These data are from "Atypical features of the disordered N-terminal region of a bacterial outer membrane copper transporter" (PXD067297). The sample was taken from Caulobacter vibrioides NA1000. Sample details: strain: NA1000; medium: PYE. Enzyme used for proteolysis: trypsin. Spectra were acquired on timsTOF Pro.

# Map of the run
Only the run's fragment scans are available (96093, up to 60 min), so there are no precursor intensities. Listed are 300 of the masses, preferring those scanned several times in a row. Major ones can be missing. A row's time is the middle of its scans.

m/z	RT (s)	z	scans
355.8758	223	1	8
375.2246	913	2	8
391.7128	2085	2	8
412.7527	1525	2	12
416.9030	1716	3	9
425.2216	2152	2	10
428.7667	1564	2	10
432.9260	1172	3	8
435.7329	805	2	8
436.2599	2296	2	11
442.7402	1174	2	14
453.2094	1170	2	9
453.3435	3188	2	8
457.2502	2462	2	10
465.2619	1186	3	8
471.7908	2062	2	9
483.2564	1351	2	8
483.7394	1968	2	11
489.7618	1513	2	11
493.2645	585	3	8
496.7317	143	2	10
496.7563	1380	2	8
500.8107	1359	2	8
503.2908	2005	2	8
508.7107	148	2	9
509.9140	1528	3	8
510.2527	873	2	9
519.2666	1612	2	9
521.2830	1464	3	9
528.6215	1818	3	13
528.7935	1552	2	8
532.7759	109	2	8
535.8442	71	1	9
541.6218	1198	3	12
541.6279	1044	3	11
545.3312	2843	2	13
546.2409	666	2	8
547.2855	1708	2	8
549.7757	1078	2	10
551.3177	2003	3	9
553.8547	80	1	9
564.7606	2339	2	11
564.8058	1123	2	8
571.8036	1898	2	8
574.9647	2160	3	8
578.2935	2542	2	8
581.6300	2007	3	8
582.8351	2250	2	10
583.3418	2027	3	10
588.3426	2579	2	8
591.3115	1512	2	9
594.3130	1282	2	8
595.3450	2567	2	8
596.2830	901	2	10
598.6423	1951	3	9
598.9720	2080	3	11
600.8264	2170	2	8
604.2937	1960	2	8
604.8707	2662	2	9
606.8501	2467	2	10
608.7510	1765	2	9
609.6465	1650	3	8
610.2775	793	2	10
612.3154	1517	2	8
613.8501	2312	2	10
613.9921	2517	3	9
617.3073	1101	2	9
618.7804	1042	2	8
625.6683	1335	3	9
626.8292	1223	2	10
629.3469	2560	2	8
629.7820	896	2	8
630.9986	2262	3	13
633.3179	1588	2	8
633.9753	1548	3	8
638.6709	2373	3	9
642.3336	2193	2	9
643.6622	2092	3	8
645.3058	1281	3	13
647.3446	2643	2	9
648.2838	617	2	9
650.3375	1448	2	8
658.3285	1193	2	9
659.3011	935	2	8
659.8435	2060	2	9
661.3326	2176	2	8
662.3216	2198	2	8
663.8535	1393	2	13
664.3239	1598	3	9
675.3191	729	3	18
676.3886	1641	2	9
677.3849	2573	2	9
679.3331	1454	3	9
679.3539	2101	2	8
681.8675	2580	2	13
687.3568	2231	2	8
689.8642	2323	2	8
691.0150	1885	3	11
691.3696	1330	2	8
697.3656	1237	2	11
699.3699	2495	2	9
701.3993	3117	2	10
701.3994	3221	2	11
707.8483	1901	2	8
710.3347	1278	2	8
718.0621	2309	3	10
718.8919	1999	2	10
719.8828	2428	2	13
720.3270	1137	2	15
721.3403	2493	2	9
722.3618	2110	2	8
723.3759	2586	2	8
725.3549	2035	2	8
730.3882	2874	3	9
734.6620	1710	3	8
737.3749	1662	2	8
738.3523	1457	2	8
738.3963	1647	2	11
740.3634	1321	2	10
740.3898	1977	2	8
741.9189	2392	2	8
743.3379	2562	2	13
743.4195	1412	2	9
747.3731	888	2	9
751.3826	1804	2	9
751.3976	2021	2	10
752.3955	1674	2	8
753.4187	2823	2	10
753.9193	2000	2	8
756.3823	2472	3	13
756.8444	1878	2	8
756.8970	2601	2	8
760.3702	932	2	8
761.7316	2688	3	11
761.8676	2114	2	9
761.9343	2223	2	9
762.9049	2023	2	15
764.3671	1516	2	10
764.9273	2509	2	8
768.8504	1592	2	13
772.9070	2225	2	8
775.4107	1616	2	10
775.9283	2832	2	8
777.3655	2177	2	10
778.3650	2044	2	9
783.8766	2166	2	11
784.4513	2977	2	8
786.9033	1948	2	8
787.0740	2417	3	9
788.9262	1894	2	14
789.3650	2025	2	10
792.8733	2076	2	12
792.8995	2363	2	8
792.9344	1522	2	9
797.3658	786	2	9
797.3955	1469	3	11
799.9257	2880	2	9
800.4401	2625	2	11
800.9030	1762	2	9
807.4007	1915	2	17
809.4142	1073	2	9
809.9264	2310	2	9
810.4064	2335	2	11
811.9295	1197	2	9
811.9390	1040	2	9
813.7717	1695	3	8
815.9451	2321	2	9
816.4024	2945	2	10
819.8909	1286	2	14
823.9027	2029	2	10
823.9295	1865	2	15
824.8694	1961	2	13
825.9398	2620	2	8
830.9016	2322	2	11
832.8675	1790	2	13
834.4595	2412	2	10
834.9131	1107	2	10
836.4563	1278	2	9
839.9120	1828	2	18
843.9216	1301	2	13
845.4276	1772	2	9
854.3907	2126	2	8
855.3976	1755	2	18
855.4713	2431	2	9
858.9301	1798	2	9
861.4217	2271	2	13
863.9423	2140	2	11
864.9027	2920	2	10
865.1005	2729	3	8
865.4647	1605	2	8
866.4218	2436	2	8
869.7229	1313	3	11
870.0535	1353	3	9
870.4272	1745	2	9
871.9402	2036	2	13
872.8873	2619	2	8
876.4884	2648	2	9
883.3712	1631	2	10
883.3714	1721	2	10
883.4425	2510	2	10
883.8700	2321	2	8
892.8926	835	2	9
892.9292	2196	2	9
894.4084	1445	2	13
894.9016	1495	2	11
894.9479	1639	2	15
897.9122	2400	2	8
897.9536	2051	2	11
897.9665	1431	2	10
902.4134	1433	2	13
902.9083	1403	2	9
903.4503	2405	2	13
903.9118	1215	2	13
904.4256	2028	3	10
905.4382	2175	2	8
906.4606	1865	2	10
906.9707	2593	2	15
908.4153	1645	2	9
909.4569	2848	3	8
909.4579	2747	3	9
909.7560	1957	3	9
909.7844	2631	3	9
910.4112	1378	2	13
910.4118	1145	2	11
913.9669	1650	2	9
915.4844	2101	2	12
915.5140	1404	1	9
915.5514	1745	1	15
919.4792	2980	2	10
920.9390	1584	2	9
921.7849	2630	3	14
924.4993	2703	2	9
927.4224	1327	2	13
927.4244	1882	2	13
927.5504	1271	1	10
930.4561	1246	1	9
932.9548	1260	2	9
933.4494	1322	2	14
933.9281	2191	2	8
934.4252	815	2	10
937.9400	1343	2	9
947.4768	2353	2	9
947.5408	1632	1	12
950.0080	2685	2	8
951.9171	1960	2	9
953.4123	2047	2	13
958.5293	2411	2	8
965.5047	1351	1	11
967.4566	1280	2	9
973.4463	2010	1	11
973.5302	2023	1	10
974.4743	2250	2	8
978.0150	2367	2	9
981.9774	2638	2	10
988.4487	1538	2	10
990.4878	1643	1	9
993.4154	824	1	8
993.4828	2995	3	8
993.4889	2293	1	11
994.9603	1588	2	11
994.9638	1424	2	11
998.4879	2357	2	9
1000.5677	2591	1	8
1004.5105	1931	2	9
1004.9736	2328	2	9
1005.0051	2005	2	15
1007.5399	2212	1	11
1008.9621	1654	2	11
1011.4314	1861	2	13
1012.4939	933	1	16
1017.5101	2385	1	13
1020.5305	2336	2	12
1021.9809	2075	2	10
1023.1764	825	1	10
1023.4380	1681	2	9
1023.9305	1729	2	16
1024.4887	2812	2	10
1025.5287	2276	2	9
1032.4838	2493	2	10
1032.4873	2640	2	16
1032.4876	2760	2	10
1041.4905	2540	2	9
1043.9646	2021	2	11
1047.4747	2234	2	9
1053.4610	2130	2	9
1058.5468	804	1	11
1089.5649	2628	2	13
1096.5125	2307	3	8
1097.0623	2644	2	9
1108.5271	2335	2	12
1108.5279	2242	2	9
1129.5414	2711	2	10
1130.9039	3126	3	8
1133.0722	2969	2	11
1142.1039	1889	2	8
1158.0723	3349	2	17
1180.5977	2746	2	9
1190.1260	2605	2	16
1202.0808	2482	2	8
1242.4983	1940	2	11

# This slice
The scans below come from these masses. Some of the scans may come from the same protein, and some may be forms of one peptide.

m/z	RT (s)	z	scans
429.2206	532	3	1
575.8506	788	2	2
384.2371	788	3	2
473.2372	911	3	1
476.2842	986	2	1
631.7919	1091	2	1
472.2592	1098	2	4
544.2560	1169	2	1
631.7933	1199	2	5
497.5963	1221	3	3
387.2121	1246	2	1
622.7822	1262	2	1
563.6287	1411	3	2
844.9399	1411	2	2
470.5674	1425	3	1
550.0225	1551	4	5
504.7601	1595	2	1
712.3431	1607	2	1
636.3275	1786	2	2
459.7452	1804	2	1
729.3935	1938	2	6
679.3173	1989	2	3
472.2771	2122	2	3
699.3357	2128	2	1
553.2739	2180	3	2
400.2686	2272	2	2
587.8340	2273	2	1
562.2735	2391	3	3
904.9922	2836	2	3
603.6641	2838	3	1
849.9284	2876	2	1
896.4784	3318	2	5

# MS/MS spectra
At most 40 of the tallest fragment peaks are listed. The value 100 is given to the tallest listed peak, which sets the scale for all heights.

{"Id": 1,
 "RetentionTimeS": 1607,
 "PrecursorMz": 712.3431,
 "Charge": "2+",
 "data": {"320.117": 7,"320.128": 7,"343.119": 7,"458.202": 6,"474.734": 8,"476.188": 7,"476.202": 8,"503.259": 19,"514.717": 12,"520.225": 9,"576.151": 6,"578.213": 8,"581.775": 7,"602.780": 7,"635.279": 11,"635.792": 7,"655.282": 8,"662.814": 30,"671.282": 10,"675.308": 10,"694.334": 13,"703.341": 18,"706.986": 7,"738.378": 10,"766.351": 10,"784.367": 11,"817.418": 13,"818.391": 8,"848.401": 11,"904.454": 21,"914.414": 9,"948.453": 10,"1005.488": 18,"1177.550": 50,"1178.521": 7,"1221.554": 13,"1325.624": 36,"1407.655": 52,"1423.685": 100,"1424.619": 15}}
Assignment: VFGDTSLNSGGVDR
Match confidence: fairly high
Source protein: TonB-dependent receptor (CCNA_01047, A0A0H3C715)
Annotated peaks: 503.259 y5; 817.418 y8 +LNS; 904.454 y9 +S; 1005.488 y10 +T; 1177.550 y12 +GD; 662.814 y13++ +F; 703.341 precursor-H2O++; 1423.685 precursor; 320.128 int. FGD

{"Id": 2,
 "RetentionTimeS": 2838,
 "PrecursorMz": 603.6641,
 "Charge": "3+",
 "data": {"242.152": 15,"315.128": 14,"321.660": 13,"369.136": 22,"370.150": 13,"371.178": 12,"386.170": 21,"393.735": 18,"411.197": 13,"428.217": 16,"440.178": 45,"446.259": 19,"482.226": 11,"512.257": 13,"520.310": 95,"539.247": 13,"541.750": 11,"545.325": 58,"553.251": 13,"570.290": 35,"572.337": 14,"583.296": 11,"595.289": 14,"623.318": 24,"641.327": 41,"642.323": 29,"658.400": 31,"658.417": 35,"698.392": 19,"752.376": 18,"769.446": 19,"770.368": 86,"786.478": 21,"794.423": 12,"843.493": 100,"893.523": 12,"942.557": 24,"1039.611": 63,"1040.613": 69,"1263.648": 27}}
Assignment: QAADALAEPVGQIVEAVK
Match confidence: high
Source protein: Cell shape-determining protein MreB (mreB, A0A0H3C7V4)
Annotated peaks: 446.259 y4; 545.325 y5 +V; 658.417 y6 +I; 786.478 y7 +Q; 393.735 y7++; 843.493 y8 +G; 942.557 y9 +V; 1039.611 y10 +P; 520.310 y10++; 386.170 b4; 570.290 b6 +AL; 641.327 b7 +A; 770.368 b8 +E; 769.446 y7-NH3; 369.136 b4-NH3; 440.178 b5-NH3; 553.251 b6-NH3; 623.318 b7-H2O; 1040.613 y10 iso1

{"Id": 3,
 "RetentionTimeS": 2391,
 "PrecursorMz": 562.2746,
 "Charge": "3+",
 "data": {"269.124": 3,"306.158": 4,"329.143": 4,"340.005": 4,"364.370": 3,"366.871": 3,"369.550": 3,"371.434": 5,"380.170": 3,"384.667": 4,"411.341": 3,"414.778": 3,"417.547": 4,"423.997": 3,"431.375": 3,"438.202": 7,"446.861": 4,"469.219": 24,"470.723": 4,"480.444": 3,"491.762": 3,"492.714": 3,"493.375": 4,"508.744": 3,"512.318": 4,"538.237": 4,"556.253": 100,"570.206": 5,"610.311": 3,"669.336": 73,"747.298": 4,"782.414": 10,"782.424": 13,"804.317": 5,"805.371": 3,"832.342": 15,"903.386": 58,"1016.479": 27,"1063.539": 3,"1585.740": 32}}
Assignment: VGGDKMDEAIISYMR
Match confidence: high
Source protein: Cell shape-determining protein MreB (mreB, A0A0H3C7V4)
Annotated peaks: 306.158 y2 +MR; 469.219 y3 +Y; 556.253 y4 +S; 669.336 y5 +I; 782.424 y6 +I; 491.762 y8++ +EA; 1585.740 y14; 329.143 b4; 832.342 b8; 903.386 b9 +A; 1016.479 b10 +I; 508.744 b10++; 538.237 y4-H2O

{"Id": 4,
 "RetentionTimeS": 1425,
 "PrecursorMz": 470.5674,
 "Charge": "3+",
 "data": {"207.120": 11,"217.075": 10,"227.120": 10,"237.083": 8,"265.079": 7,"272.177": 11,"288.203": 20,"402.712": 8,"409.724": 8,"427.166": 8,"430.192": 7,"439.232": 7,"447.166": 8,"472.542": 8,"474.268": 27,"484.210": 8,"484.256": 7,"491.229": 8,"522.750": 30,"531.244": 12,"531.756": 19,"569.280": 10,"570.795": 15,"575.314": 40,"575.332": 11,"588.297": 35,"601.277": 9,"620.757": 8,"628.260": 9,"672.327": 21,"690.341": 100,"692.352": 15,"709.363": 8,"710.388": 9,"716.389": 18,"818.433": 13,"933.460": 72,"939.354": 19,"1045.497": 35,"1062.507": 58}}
Assignment: SFIEDKDTGELR
Match confidence: high
Source protein: Large ribosomal subunit protein bL32 (rpmF, B8GW65)
Annotated peaks: 288.203 y2 +LR; 474.268 y4 +GE; 575.314 y5 +T; 690.341 y6 +D; 818.433 y7 +K; 409.724 y7++; 933.460 y8 +D; 1062.507 y9 +E; 531.756 y9++; 588.297 y10++ +I; 672.327 y6-H2O; 522.750 y9-H2O++

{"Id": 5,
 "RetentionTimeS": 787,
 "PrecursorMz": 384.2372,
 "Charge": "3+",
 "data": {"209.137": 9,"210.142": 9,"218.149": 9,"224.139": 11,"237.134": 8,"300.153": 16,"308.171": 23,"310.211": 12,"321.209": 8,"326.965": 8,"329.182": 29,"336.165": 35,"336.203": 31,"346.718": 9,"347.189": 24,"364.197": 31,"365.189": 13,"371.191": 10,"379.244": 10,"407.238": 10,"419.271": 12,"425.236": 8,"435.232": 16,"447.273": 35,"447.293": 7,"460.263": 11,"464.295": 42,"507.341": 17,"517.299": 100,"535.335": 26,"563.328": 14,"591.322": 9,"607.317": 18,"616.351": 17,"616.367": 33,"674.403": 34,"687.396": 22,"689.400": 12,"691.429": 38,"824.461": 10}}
Assignment: KVVHAVGIEAK
Match confidence: high
Source protein: Cell shape-determining protein MreB (mreB, A0A0H3C7V4)
Annotated peaks: 218.149 y2 +AK; 347.189 y3 +E; 517.299 y5 +GI; 616.367 y6 +V; 687.396 y7 +A; 824.461 y8 +H; 464.295 b4; 535.335 b5 +A; 691.429 b7 +VG; 329.182 y3-H2O; 310.211 b3-NH3; 447.273 b4-NH3; 224.139 b4-NH3++; 674.403 b7-NH3; 507.341 a5; 209.137 int. VH-CO; 237.134 int. VH; 300.153 int. GIE; 308.171 int. VHA; 336.203 int. VVH; 371.191 int. GIEA; 407.238 int. VVHA

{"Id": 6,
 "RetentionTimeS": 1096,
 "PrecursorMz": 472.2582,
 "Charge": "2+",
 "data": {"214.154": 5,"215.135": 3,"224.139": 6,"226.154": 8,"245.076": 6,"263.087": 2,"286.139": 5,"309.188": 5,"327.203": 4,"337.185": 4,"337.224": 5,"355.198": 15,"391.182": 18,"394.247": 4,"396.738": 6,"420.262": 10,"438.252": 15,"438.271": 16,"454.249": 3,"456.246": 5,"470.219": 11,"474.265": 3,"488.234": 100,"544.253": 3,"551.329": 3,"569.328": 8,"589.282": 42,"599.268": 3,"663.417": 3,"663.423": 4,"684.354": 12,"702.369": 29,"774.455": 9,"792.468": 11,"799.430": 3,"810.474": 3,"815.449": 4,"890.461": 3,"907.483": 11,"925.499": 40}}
Assignment: QILTPKED
Match confidence: high
Source protein: Large ribosomal subunit protein bL32 (rpmF, B8GW65)
Annotated peaks: 263.087 y2 +ED; 391.182 y3 +K; 488.234 y4 +P; 589.282 y5 +T; 702.369 y6 +L; 815.449 y7 +I; 810.474 b7; 245.076 y2-H2O; 286.139 y5-H2O++; 684.354 y6-H2O; 224.139 b2-H2O; 337.224 b3-H2O; 438.271 b4-H2O; 663.417 b6-H2O; 792.468 b7-H2O; 396.738 b7-H2O++; 214.154 a2; 226.154 int. PK; 327.203 int. TPK; 337.185 int. PKE-H2O; 355.198 int. PKE; 456.246 int. TPKE

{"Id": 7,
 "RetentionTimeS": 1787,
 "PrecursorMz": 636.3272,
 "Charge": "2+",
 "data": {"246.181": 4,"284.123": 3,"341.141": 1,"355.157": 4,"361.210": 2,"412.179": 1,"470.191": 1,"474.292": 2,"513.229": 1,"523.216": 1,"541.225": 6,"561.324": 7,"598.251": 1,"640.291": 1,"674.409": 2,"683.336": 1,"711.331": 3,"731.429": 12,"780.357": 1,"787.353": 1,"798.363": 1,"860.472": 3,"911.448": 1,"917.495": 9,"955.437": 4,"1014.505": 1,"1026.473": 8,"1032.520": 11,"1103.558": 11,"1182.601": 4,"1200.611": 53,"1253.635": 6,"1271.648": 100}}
Assignment: APADGEGLSIDVK
Match confidence: high
Source protein: Cell shape-determining protein MreB (mreB, A0A0H3C7V4)
Annotated peaks: 246.181 y2 +VK; 361.210 y3 +D; 474.292 y4 +I; 561.324 y5 +S; 674.409 y6 +L; 731.429 y7 +G; 860.472 y8 +E; 917.495 y9 +G; 1032.520 y10 +D; 1103.558 y11 +A; 1200.611 y12 +P; 355.157 b4; 412.179 b5 +G; 541.225 b6 +E; 598.251 b7 +G; 711.331 b8 +L; 798.363 b9 +S; 911.448 b10 +I; 1026.473 b11 +D; 1014.505 y10-H2O; 1182.601 y12-H2O; 523.216 b6-H2O; 780.357 b9-H2O; 513.229 a6; 683.336 a8; 1271.648 precursor; 284.123 int. PAD; 470.191 int. PADGE

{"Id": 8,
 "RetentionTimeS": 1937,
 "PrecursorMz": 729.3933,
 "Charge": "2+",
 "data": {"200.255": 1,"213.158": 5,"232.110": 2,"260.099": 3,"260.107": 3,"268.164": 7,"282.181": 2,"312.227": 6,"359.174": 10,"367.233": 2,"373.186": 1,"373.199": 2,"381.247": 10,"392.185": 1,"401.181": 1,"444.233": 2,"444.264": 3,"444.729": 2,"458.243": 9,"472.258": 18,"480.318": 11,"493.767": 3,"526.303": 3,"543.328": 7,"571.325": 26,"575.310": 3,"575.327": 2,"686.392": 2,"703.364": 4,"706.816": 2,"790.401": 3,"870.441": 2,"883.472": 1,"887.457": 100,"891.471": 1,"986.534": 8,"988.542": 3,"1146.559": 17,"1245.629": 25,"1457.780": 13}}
Assignment: VIVC[+57.0215]VPSGATAVER
Match confidence: high
Source protein: Cell shape-determining protein MreB (mreB, A0A0H3C7V4)
Annotated peaks: 575.310 y5; 703.364 y7 +GA; 790.401 y8 +S; 887.457 y9 +P; 444.233 y9++; 986.534 y10 +V; 493.767 y10++; 1146.559 y11 +C[+57.0215]; 1245.629 y12 +V; 213.158 b2 +VI; 312.227 b3 +V; 472.258 b4 +C[+57.0215]; 571.325 b5 +V; 883.472 b9; 870.441 y9-NH3; 444.264 a4; 543.328 a5; 1457.780 precursor; 232.110 int. VC[+57.0215]-CO; 260.107 int. VC[+57.0215]; 359.174 int. VC[+57.0215]V

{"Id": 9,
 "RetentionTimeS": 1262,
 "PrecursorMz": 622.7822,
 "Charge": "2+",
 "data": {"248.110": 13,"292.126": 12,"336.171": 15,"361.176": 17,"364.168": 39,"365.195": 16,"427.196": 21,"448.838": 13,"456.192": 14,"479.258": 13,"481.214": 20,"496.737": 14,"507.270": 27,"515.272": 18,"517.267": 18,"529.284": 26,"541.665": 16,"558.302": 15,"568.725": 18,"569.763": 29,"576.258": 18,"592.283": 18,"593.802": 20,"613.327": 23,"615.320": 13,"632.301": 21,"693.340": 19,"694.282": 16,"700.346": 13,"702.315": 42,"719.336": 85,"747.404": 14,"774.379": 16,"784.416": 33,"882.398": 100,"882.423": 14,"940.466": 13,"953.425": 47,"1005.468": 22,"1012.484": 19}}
Assignment: no confident match

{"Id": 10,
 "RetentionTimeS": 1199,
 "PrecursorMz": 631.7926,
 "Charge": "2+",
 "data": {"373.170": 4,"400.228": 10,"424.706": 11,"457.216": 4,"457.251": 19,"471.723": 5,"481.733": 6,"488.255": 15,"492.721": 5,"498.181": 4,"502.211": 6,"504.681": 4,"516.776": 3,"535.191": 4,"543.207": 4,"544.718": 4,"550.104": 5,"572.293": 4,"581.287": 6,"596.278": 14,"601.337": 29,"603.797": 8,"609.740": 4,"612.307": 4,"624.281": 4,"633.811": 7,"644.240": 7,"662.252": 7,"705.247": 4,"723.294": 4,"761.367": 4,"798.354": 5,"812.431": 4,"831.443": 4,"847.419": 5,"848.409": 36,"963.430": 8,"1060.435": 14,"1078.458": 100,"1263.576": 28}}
Assignment: AIN[+0.9840]DSC[+57.0215]LNAGAR
Match confidence: high
Source protein: Cell shape-determining protein MreB (mreB, A0A0H3C7V4)
Annotated peaks: 488.255 y5; 601.337 y6 +L; 761.367 y7 +C[+57.0215]; 848.409 y8 +S; 424.706 y8++; 963.430 y9 +D; 1078.458 y10 +N[+0.9840]; 596.278 y11++ +I; 502.211 b5; 662.252 b6 +C[+57.0215]; 1060.435 y10-H2O; 644.240 b6-H2O

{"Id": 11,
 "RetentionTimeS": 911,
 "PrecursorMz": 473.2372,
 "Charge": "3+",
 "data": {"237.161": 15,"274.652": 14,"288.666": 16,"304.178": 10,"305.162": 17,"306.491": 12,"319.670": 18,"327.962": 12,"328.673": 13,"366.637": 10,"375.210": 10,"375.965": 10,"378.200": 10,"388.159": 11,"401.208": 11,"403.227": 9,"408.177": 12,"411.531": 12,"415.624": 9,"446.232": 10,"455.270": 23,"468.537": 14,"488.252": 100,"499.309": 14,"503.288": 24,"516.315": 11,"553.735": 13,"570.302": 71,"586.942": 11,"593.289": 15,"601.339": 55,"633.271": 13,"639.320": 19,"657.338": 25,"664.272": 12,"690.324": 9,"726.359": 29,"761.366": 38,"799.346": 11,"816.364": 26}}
Against scan 10, this peptide measures about 155.12 Da heavier. The peaks in common include scan 10's y5, y6 and y7. Shifted by that mass: that scan's b5 to 657.338 (b6 here).
Assignment: RAINDSC[+57.0215]LNAGAR
Match confidence: fairly high
Source protein: Cell shape-determining protein MreB (mreB, A0A0H3C7V4)
Annotated peaks: 488.252 y5; 601.339 y6 +L; 761.366 y7 +C[+57.0215]; 455.270 b4; 570.302 b5 +D; 657.338 b6 +S; 639.320 b6-H2O; 799.346 b7-H2O

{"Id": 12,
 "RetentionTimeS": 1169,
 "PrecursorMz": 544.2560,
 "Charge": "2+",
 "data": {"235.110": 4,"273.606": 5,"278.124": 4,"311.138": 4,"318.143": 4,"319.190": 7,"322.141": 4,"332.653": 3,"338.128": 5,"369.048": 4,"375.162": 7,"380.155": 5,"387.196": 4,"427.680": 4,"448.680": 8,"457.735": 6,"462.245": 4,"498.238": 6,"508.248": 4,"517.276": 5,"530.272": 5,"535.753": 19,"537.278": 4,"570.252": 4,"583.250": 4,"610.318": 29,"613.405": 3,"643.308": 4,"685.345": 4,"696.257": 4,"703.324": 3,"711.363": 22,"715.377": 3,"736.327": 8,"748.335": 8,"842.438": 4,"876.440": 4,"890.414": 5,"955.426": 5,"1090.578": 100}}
Assignment: GGDFTGAYTAK
Match confidence: low
Source protein: TonB-dependent receptor (CCNA_01047, A0A0H3C715), if the peptide is right
Annotated peaks: 610.318 y6; 711.363 y7 +T; 535.753 precursor-NH3++

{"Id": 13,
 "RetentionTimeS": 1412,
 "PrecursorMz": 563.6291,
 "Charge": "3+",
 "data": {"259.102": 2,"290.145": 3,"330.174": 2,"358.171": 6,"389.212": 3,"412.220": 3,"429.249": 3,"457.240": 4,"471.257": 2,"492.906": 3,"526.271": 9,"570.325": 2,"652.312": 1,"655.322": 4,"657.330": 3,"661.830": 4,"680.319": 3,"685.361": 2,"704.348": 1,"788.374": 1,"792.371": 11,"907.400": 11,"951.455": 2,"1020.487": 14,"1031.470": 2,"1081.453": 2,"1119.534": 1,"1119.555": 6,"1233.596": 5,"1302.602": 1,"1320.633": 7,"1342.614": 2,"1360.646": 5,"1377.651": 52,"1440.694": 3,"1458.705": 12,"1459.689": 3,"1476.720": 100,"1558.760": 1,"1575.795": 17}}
Assignment: IVVGSNVIDHEHVDR
Match confidence: high
Source protein: NTF2 superfamily protein (CCNA_02028, A0A0H3C8T1)
Annotated peaks: 290.145 y2 +DR; 389.212 y3 +V; 526.271 y4 +H; 655.322 y5 +E; 792.371 y6 +H; 907.400 y7 +D; 1020.487 y8 +I; 1119.555 y9 +V; 1233.596 y10 +N; 1320.633 y11 +S; 1377.651 y12 +G; 1476.720 y13 +V; 1575.795 y14 +V; 570.325 b6; 1302.602 y11-H2O; 652.312 y11-NH3++; 680.319 y12-H2O++; 1458.705 y13-H2O; 1459.689 y13-NH3; 1558.760 y14-NH3; 259.102 int. GSN; 358.171 int. VGSN

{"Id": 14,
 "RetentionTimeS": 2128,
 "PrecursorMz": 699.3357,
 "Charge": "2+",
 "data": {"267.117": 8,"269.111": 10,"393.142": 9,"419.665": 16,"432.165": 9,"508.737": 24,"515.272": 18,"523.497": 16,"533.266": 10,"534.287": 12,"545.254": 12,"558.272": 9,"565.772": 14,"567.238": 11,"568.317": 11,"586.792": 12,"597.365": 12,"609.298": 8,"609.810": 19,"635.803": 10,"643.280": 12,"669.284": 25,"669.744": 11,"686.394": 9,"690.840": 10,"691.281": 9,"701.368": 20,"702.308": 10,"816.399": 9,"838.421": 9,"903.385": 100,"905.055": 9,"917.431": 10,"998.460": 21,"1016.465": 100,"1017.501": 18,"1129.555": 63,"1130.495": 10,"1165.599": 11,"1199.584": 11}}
Relative to scan 3, this peptide measures about 287.15 Da lighter. Shared peaks include that scan's b9, b10 and b10++. Shifted by that mass: scan 3's y4 to 269.111 (y2 here).
Assignment: VGGDKMDEAIISY
Match confidence: low
Source protein: Cell shape-determining protein MreB (mreB, A0A0H3C7V4), if the peptide is right
Annotated peaks: 269.111 y2 +SY; 903.385 b9; 1016.465 b10 +I; 508.737 b10++; 1129.555 b11 +I; 998.460 b10-H2O

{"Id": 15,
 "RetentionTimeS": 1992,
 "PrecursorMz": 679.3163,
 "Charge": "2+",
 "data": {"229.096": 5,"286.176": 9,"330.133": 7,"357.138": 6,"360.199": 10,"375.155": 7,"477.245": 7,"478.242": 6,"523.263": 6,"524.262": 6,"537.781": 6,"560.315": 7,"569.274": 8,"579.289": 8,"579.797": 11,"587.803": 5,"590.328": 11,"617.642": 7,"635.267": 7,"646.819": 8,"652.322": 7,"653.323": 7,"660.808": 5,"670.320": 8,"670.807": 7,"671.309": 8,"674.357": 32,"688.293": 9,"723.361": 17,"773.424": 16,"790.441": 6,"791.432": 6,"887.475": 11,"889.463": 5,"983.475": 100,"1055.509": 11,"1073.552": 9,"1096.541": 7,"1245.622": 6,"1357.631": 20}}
Assignment: SASEPYAQFMAR
Match confidence: fairly high
Source protein: Competence damage-inducible protein cinA (CCNA_02184, A0A0H3C9R4)
Annotated peaks: 524.262 y4; 652.322 y5 +Q; 723.361 y6 +A; 983.475 y8 +PY; 635.267 b6; 357.138 b4-H2O; 688.293 b7-H2O
Further peaks fit a co-eluting peptide: IATWNVNSINAR (2+), giving 286.176 b3; 360.199 y3; 560.315 y5; 674.357 y6; 773.424 y7; 887.475 y8; 1073.552 y9

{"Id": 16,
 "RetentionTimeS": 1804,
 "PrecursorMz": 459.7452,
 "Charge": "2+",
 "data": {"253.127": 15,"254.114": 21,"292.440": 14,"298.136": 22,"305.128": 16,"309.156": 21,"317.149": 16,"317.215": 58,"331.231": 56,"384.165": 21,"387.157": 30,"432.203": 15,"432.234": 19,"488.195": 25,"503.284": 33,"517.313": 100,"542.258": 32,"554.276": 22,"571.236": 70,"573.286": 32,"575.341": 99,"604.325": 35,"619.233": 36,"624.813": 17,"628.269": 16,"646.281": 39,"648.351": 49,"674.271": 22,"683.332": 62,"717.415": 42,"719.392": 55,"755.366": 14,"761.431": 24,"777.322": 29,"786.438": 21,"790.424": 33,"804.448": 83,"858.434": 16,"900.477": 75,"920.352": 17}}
Assignment: QAAMWLAK
Match confidence: high
Source protein: Chromosomal replication initiator protein DnaA (dnaA, B8GWW5)
Annotated peaks: 331.231 y3 +LAK; 517.313 y4 +W; 648.351 y5 +M; 719.392 y6 +A; 790.424 y7 +A; 253.127 b3-H2O; 254.114 b3-NH3; 384.165 b4-H2O; 571.236 b5-NH3; 683.332 b6-H2O; 755.366 b7-NH3

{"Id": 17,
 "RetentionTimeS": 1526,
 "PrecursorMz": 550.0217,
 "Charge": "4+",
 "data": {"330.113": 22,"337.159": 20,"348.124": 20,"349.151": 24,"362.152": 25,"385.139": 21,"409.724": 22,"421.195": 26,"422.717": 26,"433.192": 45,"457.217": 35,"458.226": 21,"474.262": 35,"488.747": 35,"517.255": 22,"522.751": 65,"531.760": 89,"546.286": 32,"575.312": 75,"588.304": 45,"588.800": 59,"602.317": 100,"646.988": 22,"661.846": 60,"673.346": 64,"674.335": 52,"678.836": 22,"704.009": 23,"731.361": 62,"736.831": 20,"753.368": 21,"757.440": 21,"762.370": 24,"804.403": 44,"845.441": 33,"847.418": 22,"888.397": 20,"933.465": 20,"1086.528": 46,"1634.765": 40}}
Against scan 4, this peptide measures about 787.38 Da heavier. Shared peaks include scan 4's y4, y5, y7++, y8, y9++ and y10++.
Assignment: SHHALGANSFIEDKDTGELR
Match confidence: high
Source protein: Large ribosomal subunit protein bL32 (rpmF, B8GW65)
Annotated peaks: 474.262 y4; 575.312 y5 +T; 409.724 y7++ +KD; 933.465 y8 +D; 531.760 y9++ +E; 588.304 y10++ +I; 661.846 y11++ +F; 762.370 y13++ +NS; 704.009 y19+++; 362.152 b3 +SHH; 433.192 b4 +A; 546.286 b5 +L; 674.335 b7 +GA; 337.159 y6-NH3++; 458.226 y8-H2O++; 522.751 y9-H2O++; 753.368 y13-H2O++; 1634.765 y15-NH3; 349.151 int. NSF

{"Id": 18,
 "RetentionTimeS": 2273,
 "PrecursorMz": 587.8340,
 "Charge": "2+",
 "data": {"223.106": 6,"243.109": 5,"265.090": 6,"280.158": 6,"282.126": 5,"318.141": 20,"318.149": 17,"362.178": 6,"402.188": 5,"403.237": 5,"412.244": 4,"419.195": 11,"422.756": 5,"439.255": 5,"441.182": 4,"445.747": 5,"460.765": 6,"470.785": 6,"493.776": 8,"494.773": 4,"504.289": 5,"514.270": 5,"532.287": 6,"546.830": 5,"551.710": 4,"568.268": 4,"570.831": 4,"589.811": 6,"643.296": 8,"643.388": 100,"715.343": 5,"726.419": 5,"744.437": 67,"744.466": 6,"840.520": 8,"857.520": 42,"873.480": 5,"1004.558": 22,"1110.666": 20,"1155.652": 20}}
Assignment: GIM[+15.9949]LTGGGALLR
Match confidence: fairly high
Source protein: Cell shape-determining protein MreB (mreB, A0A0H3C7V4)
Annotated peaks: 643.388 y7; 744.437 y8 +T; 857.520 y9 +L; 1004.558 y10 +M[+15.9949]; 318.149 b3 +GIM[+15.9949]; 532.287 b5 +LT; 493.776 y10-H2O++; 514.270 b5-H2O; 504.289 a5; 243.109 int. GGGA; 419.195 int. M[+15.9949]LTG

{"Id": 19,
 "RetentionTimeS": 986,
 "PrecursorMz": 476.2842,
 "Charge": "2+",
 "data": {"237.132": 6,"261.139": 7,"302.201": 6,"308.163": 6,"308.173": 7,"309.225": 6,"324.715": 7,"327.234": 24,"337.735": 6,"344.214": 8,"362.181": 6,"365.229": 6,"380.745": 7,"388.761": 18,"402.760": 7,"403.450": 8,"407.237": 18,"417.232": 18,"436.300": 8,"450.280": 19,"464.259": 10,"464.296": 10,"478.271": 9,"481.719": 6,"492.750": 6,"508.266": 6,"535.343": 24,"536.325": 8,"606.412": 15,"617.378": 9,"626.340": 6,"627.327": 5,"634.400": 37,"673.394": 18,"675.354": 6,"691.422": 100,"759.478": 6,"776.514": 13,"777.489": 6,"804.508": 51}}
Compared with scan 5, this peptide measures about 199.14 Da lighter. Recurring here: scan 5's b4, b5 and b7. Moved by the same mass: that scan's y6 to 417.232 (y4 here).
Assignment: KVVHAVGIE
Match confidence: fairly high
Source protein: Cell shape-determining protein MreB (mreB, A0A0H3C7V4)
Annotated peaks: 261.139 y2 +IE; 417.232 y4 +VG; 327.234 b3 +KVV; 464.296 b4 +H; 535.343 b5 +A; 634.400 b6 +V; 691.422 b7 +G; 804.508 b8 +I; 402.760 b8++; 309.225 b3-H2O; 617.378 b6-NH3; 436.300 a4; 776.514 a8; 237.132 int. VH; 308.173 int. VHA; 407.237 int. VVHA

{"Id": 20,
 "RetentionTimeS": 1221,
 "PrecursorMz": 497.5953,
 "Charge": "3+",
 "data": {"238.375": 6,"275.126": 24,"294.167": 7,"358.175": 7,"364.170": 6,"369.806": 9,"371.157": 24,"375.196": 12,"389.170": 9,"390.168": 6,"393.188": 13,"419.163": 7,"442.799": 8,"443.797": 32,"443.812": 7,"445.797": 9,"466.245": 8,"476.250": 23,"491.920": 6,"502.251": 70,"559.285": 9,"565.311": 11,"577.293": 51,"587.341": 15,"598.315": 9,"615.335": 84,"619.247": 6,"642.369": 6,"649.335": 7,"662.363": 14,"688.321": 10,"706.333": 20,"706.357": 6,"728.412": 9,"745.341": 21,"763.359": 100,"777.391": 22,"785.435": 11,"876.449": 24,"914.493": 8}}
Assignment: HHNLLIGETTAER
Match confidence: high
Source protein: Cell shape-determining protein MreB (mreB, A0A0H3C7V4)
Annotated peaks: 375.196 y3 +AER; 476.250 y4 +T; 577.293 y5 +T; 706.333 y6 +E; 763.359 y7 +G; 876.449 y8 +I; 275.126 b2 +HH; 389.170 b3 +N; 502.251 b4 +L; 615.335 b5 +L; 728.412 b6 +I; 785.435 b7 +G; 914.493 b8 +E; 358.175 y3-NH3; 559.285 y5-H2O; 688.321 y6-H2O; 745.341 y7-H2O; 371.157 b3-H2O; 598.315 b5-NH3; 587.341 a5; 491.920 precursor-NH3+++

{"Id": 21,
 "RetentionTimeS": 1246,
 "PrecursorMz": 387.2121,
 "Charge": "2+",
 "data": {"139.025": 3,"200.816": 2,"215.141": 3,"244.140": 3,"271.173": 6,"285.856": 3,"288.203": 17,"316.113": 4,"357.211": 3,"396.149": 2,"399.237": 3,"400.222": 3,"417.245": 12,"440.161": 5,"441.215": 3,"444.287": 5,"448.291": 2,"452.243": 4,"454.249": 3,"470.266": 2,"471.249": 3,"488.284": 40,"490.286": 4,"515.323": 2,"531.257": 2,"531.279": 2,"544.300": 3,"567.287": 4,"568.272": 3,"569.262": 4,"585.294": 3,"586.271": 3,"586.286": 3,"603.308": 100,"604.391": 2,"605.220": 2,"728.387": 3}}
Assignment: GLDAEIR
Match confidence: high
Source protein: Cell shape-determining protein MreB (mreB, A0A0H3C7V4)
Annotated peaks: 288.203 y2 +IR; 417.245 y3 +E; 488.284 y4 +A; 603.308 y5 +D; 271.173 y2-NH3; 399.237 y3-H2O; 400.222 y3-NH3; 470.266 y4-H2O; 471.249 y4-NH3; 585.294 y5-H2O; 586.286 y5-NH3; 316.113 int. DAE

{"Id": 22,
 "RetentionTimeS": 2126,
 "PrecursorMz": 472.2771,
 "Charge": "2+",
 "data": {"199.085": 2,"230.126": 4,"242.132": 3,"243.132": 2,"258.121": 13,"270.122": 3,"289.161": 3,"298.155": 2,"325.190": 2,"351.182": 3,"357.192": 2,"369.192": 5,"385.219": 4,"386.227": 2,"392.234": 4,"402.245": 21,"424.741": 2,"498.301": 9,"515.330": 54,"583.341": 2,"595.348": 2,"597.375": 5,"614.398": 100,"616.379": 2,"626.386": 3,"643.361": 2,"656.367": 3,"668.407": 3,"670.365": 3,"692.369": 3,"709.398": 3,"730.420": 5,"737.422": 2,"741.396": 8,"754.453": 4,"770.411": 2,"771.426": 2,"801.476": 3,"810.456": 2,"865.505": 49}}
Assignment: unknown

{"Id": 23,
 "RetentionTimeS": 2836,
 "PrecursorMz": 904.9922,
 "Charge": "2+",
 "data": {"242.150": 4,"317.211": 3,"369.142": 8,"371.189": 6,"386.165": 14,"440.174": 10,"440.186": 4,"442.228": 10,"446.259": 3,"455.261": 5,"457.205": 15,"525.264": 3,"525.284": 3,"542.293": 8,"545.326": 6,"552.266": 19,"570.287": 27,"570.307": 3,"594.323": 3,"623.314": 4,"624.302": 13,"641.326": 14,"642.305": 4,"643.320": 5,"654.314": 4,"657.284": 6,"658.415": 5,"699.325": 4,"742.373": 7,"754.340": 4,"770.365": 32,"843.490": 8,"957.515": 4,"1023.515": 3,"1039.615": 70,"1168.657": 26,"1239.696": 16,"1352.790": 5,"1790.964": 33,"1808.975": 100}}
The same neutral mass as scan 2, in a different charge state and at about the same time. Shared peaks include that scan's b6, b7, b8, y4, y5, y6, y8 and y10.
Assignment: QAADALAEPVGQIVEAVK
Match confidence: high
Source protein: Cell shape-determining protein MreB (mreB, A0A0H3C7V4)
Annotated peaks: 446.259 y4; 545.326 y5 +V; 658.415 y6 +I; 843.490 y8 +GQ; 1039.615 y10 +PV; 1168.657 y11 +E; 1239.696 y12 +A; 1352.790 y13 +L; 386.165 b4; 457.205 b5 +A; 570.287 b6 +L; 641.326 b7 +A; 770.365 b8 +E; 1023.515 b11 +PVG; 369.142 b4-NH3; 440.174 b5-NH3; 623.314 b7-H2O; 624.302 b7-NH3; 542.293 a6; 742.373 a8; 1808.975 precursor; 242.150 int. QI

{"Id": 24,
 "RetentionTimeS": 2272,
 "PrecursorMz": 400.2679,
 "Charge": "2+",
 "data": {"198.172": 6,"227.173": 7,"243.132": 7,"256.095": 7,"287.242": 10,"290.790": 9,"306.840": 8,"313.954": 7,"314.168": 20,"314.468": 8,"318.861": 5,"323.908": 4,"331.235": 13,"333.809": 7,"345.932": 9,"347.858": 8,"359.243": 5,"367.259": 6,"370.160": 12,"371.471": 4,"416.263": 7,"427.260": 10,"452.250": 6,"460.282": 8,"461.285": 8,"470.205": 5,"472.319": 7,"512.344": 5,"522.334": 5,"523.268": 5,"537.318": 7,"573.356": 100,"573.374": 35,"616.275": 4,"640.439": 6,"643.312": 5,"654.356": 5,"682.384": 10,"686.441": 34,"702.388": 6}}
Assignment: LLLEALK
Match confidence: fairly high
Source protein: Competence damage-inducible protein cinA (CCNA_02184, A0A0H3C9R4)
Annotated peaks: 331.235 y3 +ALK; 460.282 y4 +E; 573.356 y5 +L; 686.441 y6 +L; 227.173 b2 +LL; 522.334 b5-H2O; 314.168 int. LEA

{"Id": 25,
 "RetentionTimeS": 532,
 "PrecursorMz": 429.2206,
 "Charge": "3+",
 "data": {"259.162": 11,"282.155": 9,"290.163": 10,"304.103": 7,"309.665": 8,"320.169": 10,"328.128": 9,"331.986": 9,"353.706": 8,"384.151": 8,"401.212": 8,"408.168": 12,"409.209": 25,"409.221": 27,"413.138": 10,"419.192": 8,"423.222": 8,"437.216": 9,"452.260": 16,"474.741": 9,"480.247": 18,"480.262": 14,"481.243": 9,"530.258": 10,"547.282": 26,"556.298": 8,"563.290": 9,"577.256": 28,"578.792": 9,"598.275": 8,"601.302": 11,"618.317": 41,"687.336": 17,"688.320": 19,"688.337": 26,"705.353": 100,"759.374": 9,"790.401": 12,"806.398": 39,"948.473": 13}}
Assignment: HSLAATSADREK
Match confidence: high
Source protein: Lipoprotein (CCNA_02146, A0A0H3CB94)
Annotated peaks: 547.282 y4; 618.317 y5 +A; 309.665 y5++; 705.353 y6 +S; 806.398 y7 +T; 948.473 y9 +AA; 474.741 y9++; 409.221 b4; 480.262 b5 +A; 530.258 y4-NH3; 601.302 y5-NH3; 687.336 y6-H2O; 688.320 y6-NH3; 320.169 b3-H2O; 563.290 b6-H2O; 282.155 b6-H2O++; 452.260 a5; 423.222 precursor-H2O+++

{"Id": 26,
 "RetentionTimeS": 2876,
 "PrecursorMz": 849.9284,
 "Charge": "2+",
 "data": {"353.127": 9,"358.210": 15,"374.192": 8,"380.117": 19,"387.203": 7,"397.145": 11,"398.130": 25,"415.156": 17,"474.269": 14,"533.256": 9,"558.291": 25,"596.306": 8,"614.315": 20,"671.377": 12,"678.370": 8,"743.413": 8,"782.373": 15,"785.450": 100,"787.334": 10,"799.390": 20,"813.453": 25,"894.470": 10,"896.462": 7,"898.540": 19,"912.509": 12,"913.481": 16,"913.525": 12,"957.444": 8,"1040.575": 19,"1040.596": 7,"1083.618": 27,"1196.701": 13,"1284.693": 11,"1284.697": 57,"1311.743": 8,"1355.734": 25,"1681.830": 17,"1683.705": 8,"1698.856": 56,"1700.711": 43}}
Assignment: GNGDAPFQVAAIYTFK
Match confidence: high
Source protein: NTF2 superfamily protein (CCNA_02028, A0A0H3C8T1)
Annotated peaks: 558.291 y4; 671.377 y5 +I; 813.453 y7 +AA; 912.509 y8 +V; 1040.575 y9 +Q; 1284.697 y11 +PF; 1355.734 y12 +A; 678.370 y12++; 415.156 b5; 787.334 b8 +PFQ; 957.444 b10 +VA; 397.145 b5-H2O; 398.130 b5-NH3; 1698.856 precursor
Further peaks fit a co-eluting peptide: GSAAVDLNAIPTIALDR (2+), giving 474.269 y4; 614.315 b7; 785.450 y7; 799.390 b9; 1083.618 y10; 1196.701 y11

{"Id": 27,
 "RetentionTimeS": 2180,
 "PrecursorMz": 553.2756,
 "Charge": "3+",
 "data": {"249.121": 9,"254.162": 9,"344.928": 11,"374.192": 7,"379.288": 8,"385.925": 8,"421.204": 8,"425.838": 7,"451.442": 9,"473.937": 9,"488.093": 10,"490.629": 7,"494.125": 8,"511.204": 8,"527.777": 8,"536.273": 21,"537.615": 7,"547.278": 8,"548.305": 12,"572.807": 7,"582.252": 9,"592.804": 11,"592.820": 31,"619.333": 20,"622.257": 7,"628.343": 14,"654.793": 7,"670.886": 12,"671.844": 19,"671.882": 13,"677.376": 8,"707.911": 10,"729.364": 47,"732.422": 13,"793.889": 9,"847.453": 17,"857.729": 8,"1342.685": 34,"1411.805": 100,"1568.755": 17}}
Assignment: AEDSALSHDLETLTR
Match confidence: high
Source protein: Chromosomal replication initiator protein DnaA (dnaA, B8GWW5)
Annotated peaks: 619.333 y5; 732.422 y6 +L; 847.453 y7 +D; 536.273 y9++ +SH; 592.820 y10++ +L; 628.343 y11++ +A; 1342.685 y12 +S; 671.844 y12++; 729.364 y13++ +D; 793.889 y14++ +E; 1568.755 y14-H2O; 547.278 precursor-H2O+++

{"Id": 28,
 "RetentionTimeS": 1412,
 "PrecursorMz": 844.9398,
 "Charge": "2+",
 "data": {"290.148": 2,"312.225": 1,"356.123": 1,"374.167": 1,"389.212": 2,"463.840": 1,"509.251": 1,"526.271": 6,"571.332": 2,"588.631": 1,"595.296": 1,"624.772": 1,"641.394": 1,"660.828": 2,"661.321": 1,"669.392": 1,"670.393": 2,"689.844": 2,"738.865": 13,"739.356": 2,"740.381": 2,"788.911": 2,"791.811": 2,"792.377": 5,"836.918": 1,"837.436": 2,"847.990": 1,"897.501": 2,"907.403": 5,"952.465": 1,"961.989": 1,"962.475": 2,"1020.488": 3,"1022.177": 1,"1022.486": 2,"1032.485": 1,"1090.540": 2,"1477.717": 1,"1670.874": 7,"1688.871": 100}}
Same neutral mass as scan 13, at another charge and at about the same time. Recurring here: scan 13's y2, y3, y4, y6, y7 and y8.
Assignment: IVVGSNVIDHEHVDR
Match confidence: high
Source protein: NTF2 superfamily protein (CCNA_02028, A0A0H3C8T1)
Annotated peaks: 290.148 y2 +DR; 389.212 y3 +V; 526.271 y4 +H; 792.377 y6 +HE; 907.403 y7 +D; 1020.488 y8 +I; 660.828 y11++ +SNV; 738.865 y13++ +VG; 312.225 b3 +IVV; 669.392 b7; 897.501 b9 +ID; 509.251 y4-NH3; 1688.871 precursor

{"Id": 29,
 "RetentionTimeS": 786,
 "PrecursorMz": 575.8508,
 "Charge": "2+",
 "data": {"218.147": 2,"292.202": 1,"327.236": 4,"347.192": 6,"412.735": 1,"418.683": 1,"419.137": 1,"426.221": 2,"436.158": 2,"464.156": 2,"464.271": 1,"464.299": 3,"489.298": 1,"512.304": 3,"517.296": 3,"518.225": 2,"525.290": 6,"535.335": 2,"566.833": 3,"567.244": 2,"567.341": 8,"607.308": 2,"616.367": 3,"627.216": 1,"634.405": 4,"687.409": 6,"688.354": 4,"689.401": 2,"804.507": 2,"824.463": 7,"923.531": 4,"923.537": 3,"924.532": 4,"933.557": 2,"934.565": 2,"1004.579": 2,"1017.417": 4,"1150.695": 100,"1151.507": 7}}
The same neutral mass as scan 5, at another charge and at about the same time. Shared peaks include that scan's b4, b5, y2, y3, y5, y6, y7 and y8.
Assignment: KVVHAVGIEAK
Match confidence: high
Source protein: Cell shape-determining protein MreB (mreB, A0A0H3C7V4)
Annotated peaks: 218.147 y2 +AK; 347.192 y3 +E; 517.296 y5 +GI; 616.367 y6 +V; 687.409 y7 +A; 824.463 y8 +H; 412.735 y8++; 923.531 y9 +V; 327.236 b3 +KVV; 464.299 b4 +H; 535.335 b5 +A; 634.405 b6 +V; 804.507 b8 +GI; 933.557 b9 +E; 1004.579 b10 +A; 567.341 precursor-NH3++; 1150.695 precursor; 924.532 y9 iso1

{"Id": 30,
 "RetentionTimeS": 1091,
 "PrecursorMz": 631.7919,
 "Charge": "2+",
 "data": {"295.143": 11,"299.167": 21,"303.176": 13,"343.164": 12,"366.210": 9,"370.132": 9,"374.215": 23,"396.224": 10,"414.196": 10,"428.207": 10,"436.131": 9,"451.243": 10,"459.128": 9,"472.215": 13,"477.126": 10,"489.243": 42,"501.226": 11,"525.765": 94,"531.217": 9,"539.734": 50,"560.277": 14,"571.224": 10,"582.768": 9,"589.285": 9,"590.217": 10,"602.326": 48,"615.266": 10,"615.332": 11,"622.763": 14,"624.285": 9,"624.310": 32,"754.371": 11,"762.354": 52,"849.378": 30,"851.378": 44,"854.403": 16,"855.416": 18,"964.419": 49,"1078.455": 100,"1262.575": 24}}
Assignment: AINDSC[+57.0215]LN[+0.9840]AGAR
Match confidence: high
Source protein: Cell shape-determining protein MreB (mreB, A0A0H3C7V4)
Annotated peaks: 303.176 y3 +GAR; 374.215 y4 +A; 489.243 y5 +N[+0.9840]; 602.326 y6 +L; 762.354 y7 +C[+57.0215]; 849.378 y8 +S; 964.419 y9 +D; 1078.455 y10 +N; 539.734 y10++; 299.167 b3 +AIN; 414.196 b4 +D; 501.226 b5 +S; 472.215 y5-NH3; 531.217 y10-NH3++; 1262.575 precursor

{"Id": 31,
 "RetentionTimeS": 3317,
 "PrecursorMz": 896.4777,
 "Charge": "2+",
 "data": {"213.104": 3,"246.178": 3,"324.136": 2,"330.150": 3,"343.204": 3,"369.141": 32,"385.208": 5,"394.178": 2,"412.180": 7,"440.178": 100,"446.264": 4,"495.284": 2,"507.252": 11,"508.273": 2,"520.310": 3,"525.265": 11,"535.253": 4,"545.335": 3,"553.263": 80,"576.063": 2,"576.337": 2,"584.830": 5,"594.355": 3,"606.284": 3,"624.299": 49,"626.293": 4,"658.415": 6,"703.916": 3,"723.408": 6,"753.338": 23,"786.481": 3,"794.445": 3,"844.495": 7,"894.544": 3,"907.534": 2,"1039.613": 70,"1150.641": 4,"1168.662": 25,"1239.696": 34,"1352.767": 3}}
Compared with scan 23, this peptide measures about 17.03 Da lighter. The peaks in common include scan 23's y4, y5, y6, y10, y11, y12 and y13. Moved by the same mass: that scan's b4 to 369.141, b5 to 440.178, b6 to 553.263, b7 to 624.299, b8 to 753.338.
Assignment: [-17.0265]-QAADALAEPVGQIVEAVK
Match confidence: high
Source protein: Cell shape-determining protein MreB (mreB, A0A0H3C7V4)
Annotated peaks: 246.178 y2 +VK; 446.264 y4 +EA; 545.335 y5 +V; 658.415 y6 +I; 786.481 y7 +Q; 1039.613 y10 +PVG; 520.310 y10++; 1168.662 y11 +E; 584.830 y11++; 1239.696 y12 +A; 1352.767 y13 +L; 369.141 b4; 440.178 b5 +A; 553.263 b6 +L; 624.299 b7 +A; 753.338 b8 +E; 1150.641 y11-H2O; 535.253 b6-H2O; 606.284 b7-H2O; 525.265 a6; 385.208 int. ALAE

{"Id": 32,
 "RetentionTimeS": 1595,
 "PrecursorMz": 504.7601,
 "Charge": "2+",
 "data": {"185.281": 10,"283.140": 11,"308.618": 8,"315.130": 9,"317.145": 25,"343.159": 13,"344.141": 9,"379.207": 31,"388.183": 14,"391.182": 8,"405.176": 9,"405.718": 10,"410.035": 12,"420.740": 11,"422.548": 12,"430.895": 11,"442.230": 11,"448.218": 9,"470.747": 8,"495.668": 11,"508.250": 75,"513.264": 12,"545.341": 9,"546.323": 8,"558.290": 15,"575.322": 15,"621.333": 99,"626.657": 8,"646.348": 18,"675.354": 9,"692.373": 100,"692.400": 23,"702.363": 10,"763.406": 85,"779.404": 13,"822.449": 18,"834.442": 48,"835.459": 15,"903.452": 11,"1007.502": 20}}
Assignment: SSAAALEGFR
Match confidence: high
Source protein: Lipoprotein (CCNA_02146, A0A0H3CB94)
Annotated peaks: 379.207 y3 +GFR; 508.250 y4 +E; 621.333 y5 +L; 692.373 y6 +A; 763.406 y7 +A; 834.442 y8 +A; 317.145 b4; 388.183 b5 +A

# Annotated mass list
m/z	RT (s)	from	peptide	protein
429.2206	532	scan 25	HSLAATSADREK	Lipoprotein (A0A0H3CB94)
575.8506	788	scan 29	KVVHAVGIEAK	mreB
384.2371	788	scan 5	KVVHAVGIEAK	mreB
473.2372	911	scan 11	RAINDSC[+57.0215]LNAGAR	mreB
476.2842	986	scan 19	KVVHAVGIE	mreB
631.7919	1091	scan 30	AINDSC[+57.0215]LN[+0.9840]AGAR	mreB
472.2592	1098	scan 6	QILTPKED	rpmF
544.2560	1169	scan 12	GGDFTGAYTAK (uncertain)	TonB-dependent receptor (A0A0H3C715), if the peptide is right
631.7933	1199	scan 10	AIN[+0.9840]DSC[+57.0215]LNAGAR	mreB
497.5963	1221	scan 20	HHNLLIGETTAER	mreB
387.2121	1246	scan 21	GLDAEIR	mreB
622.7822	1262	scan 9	unassigned	-
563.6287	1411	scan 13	IVVGSNVIDHEHVDR	NTF2 superfamily protein (A0A0H3C8T1)
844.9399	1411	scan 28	IVVGSNVIDHEHVDR	NTF2 superfamily protein (A0A0H3C8T1)
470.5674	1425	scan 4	SFIEDKDTGELR	rpmF
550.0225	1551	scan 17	SHHALGANSFIEDKDTGELR	rpmF
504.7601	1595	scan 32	SSAAALEGFR	Lipoprotein (A0A0H3CB94)
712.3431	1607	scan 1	VFGDTSLNSGGVDR	TonB-dependent receptor (A0A0H3C715)
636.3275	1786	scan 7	APADGEGLSIDVK	mreB
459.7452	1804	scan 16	QAAMWLAK	dnaA
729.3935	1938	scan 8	VIVC[+57.0215]VPSGATAVER	mreB
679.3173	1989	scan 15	SASEPYAQFMAR	Competence damage-inducible protein cinA (A0A0H3C9R4)
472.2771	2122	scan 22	unassigned	-
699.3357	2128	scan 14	VGGDKMDEAIISY (uncertain)	mreB, if the peptide is right
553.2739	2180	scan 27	AEDSALSHDLETLTR	dnaA
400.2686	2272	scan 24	LLLEALK	Competence damage-inducible protein cinA (A0A0H3C9R4)
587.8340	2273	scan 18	GIM[+15.9949]LTGGGALLR	mreB
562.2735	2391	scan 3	VGGDKMDEAIISYMR	mreB
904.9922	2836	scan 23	QAADALAEPVGQIVEAVK	mreB
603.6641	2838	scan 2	QAADALAEPVGQIVEAVK	mreB
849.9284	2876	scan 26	GNGDAPFQVAAIYTFK	NTF2 superfamily protein (A0A0H3C8T1)
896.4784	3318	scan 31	[-17.0265]-QAADALAEPVGQIVEAVK	mreB

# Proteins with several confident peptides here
- Scans 2, 3, 5, 7, 8, 10, 11, 18, 19, 20, 21, 23, 29, 30 and 31: 11 peptides of Cell shape-determining protein MreB (mreB, A0A0H3C7V4). These scans cover residues 48-58, 107-133, 186-200, 202-214, 224-236, 254-271 and 289-307 of its 347 residues. Scan 14 may belong here too.
- Scans 4, 6 and 17: 3 peptides of Large ribosomal subunit protein bL32 (rpmF, B8GW65). These scans cover residues 18-37 and 53-60 of its 60 residues.
- Scans 13, 26 and 28: 2 peptides of NTF2 superfamily protein (CCNA_02028, A0A0H3C8T1). These scans cover residues 69-99 of its 110 residues.
- Scans 15 and 24: 2 peptides of Competence damage-inducible protein cinA (CCNA_02184, A0A0H3C9R4). These scans cover residues 71-82 and 149-155 of its 156 residues.
- Scans 16 and 27: 2 peptides of Chromosomal replication initiator protein DnaA (dnaA, B8GWW5). These scans cover residues 431-438 and 472-486 of its 490 residues.
- Scans 25 and 32: 2 peptides of Lipoprotein (CCNA_02146, A0A0H3CB94). These scans cover residues 110-119 and 133-144 of its 154 residues.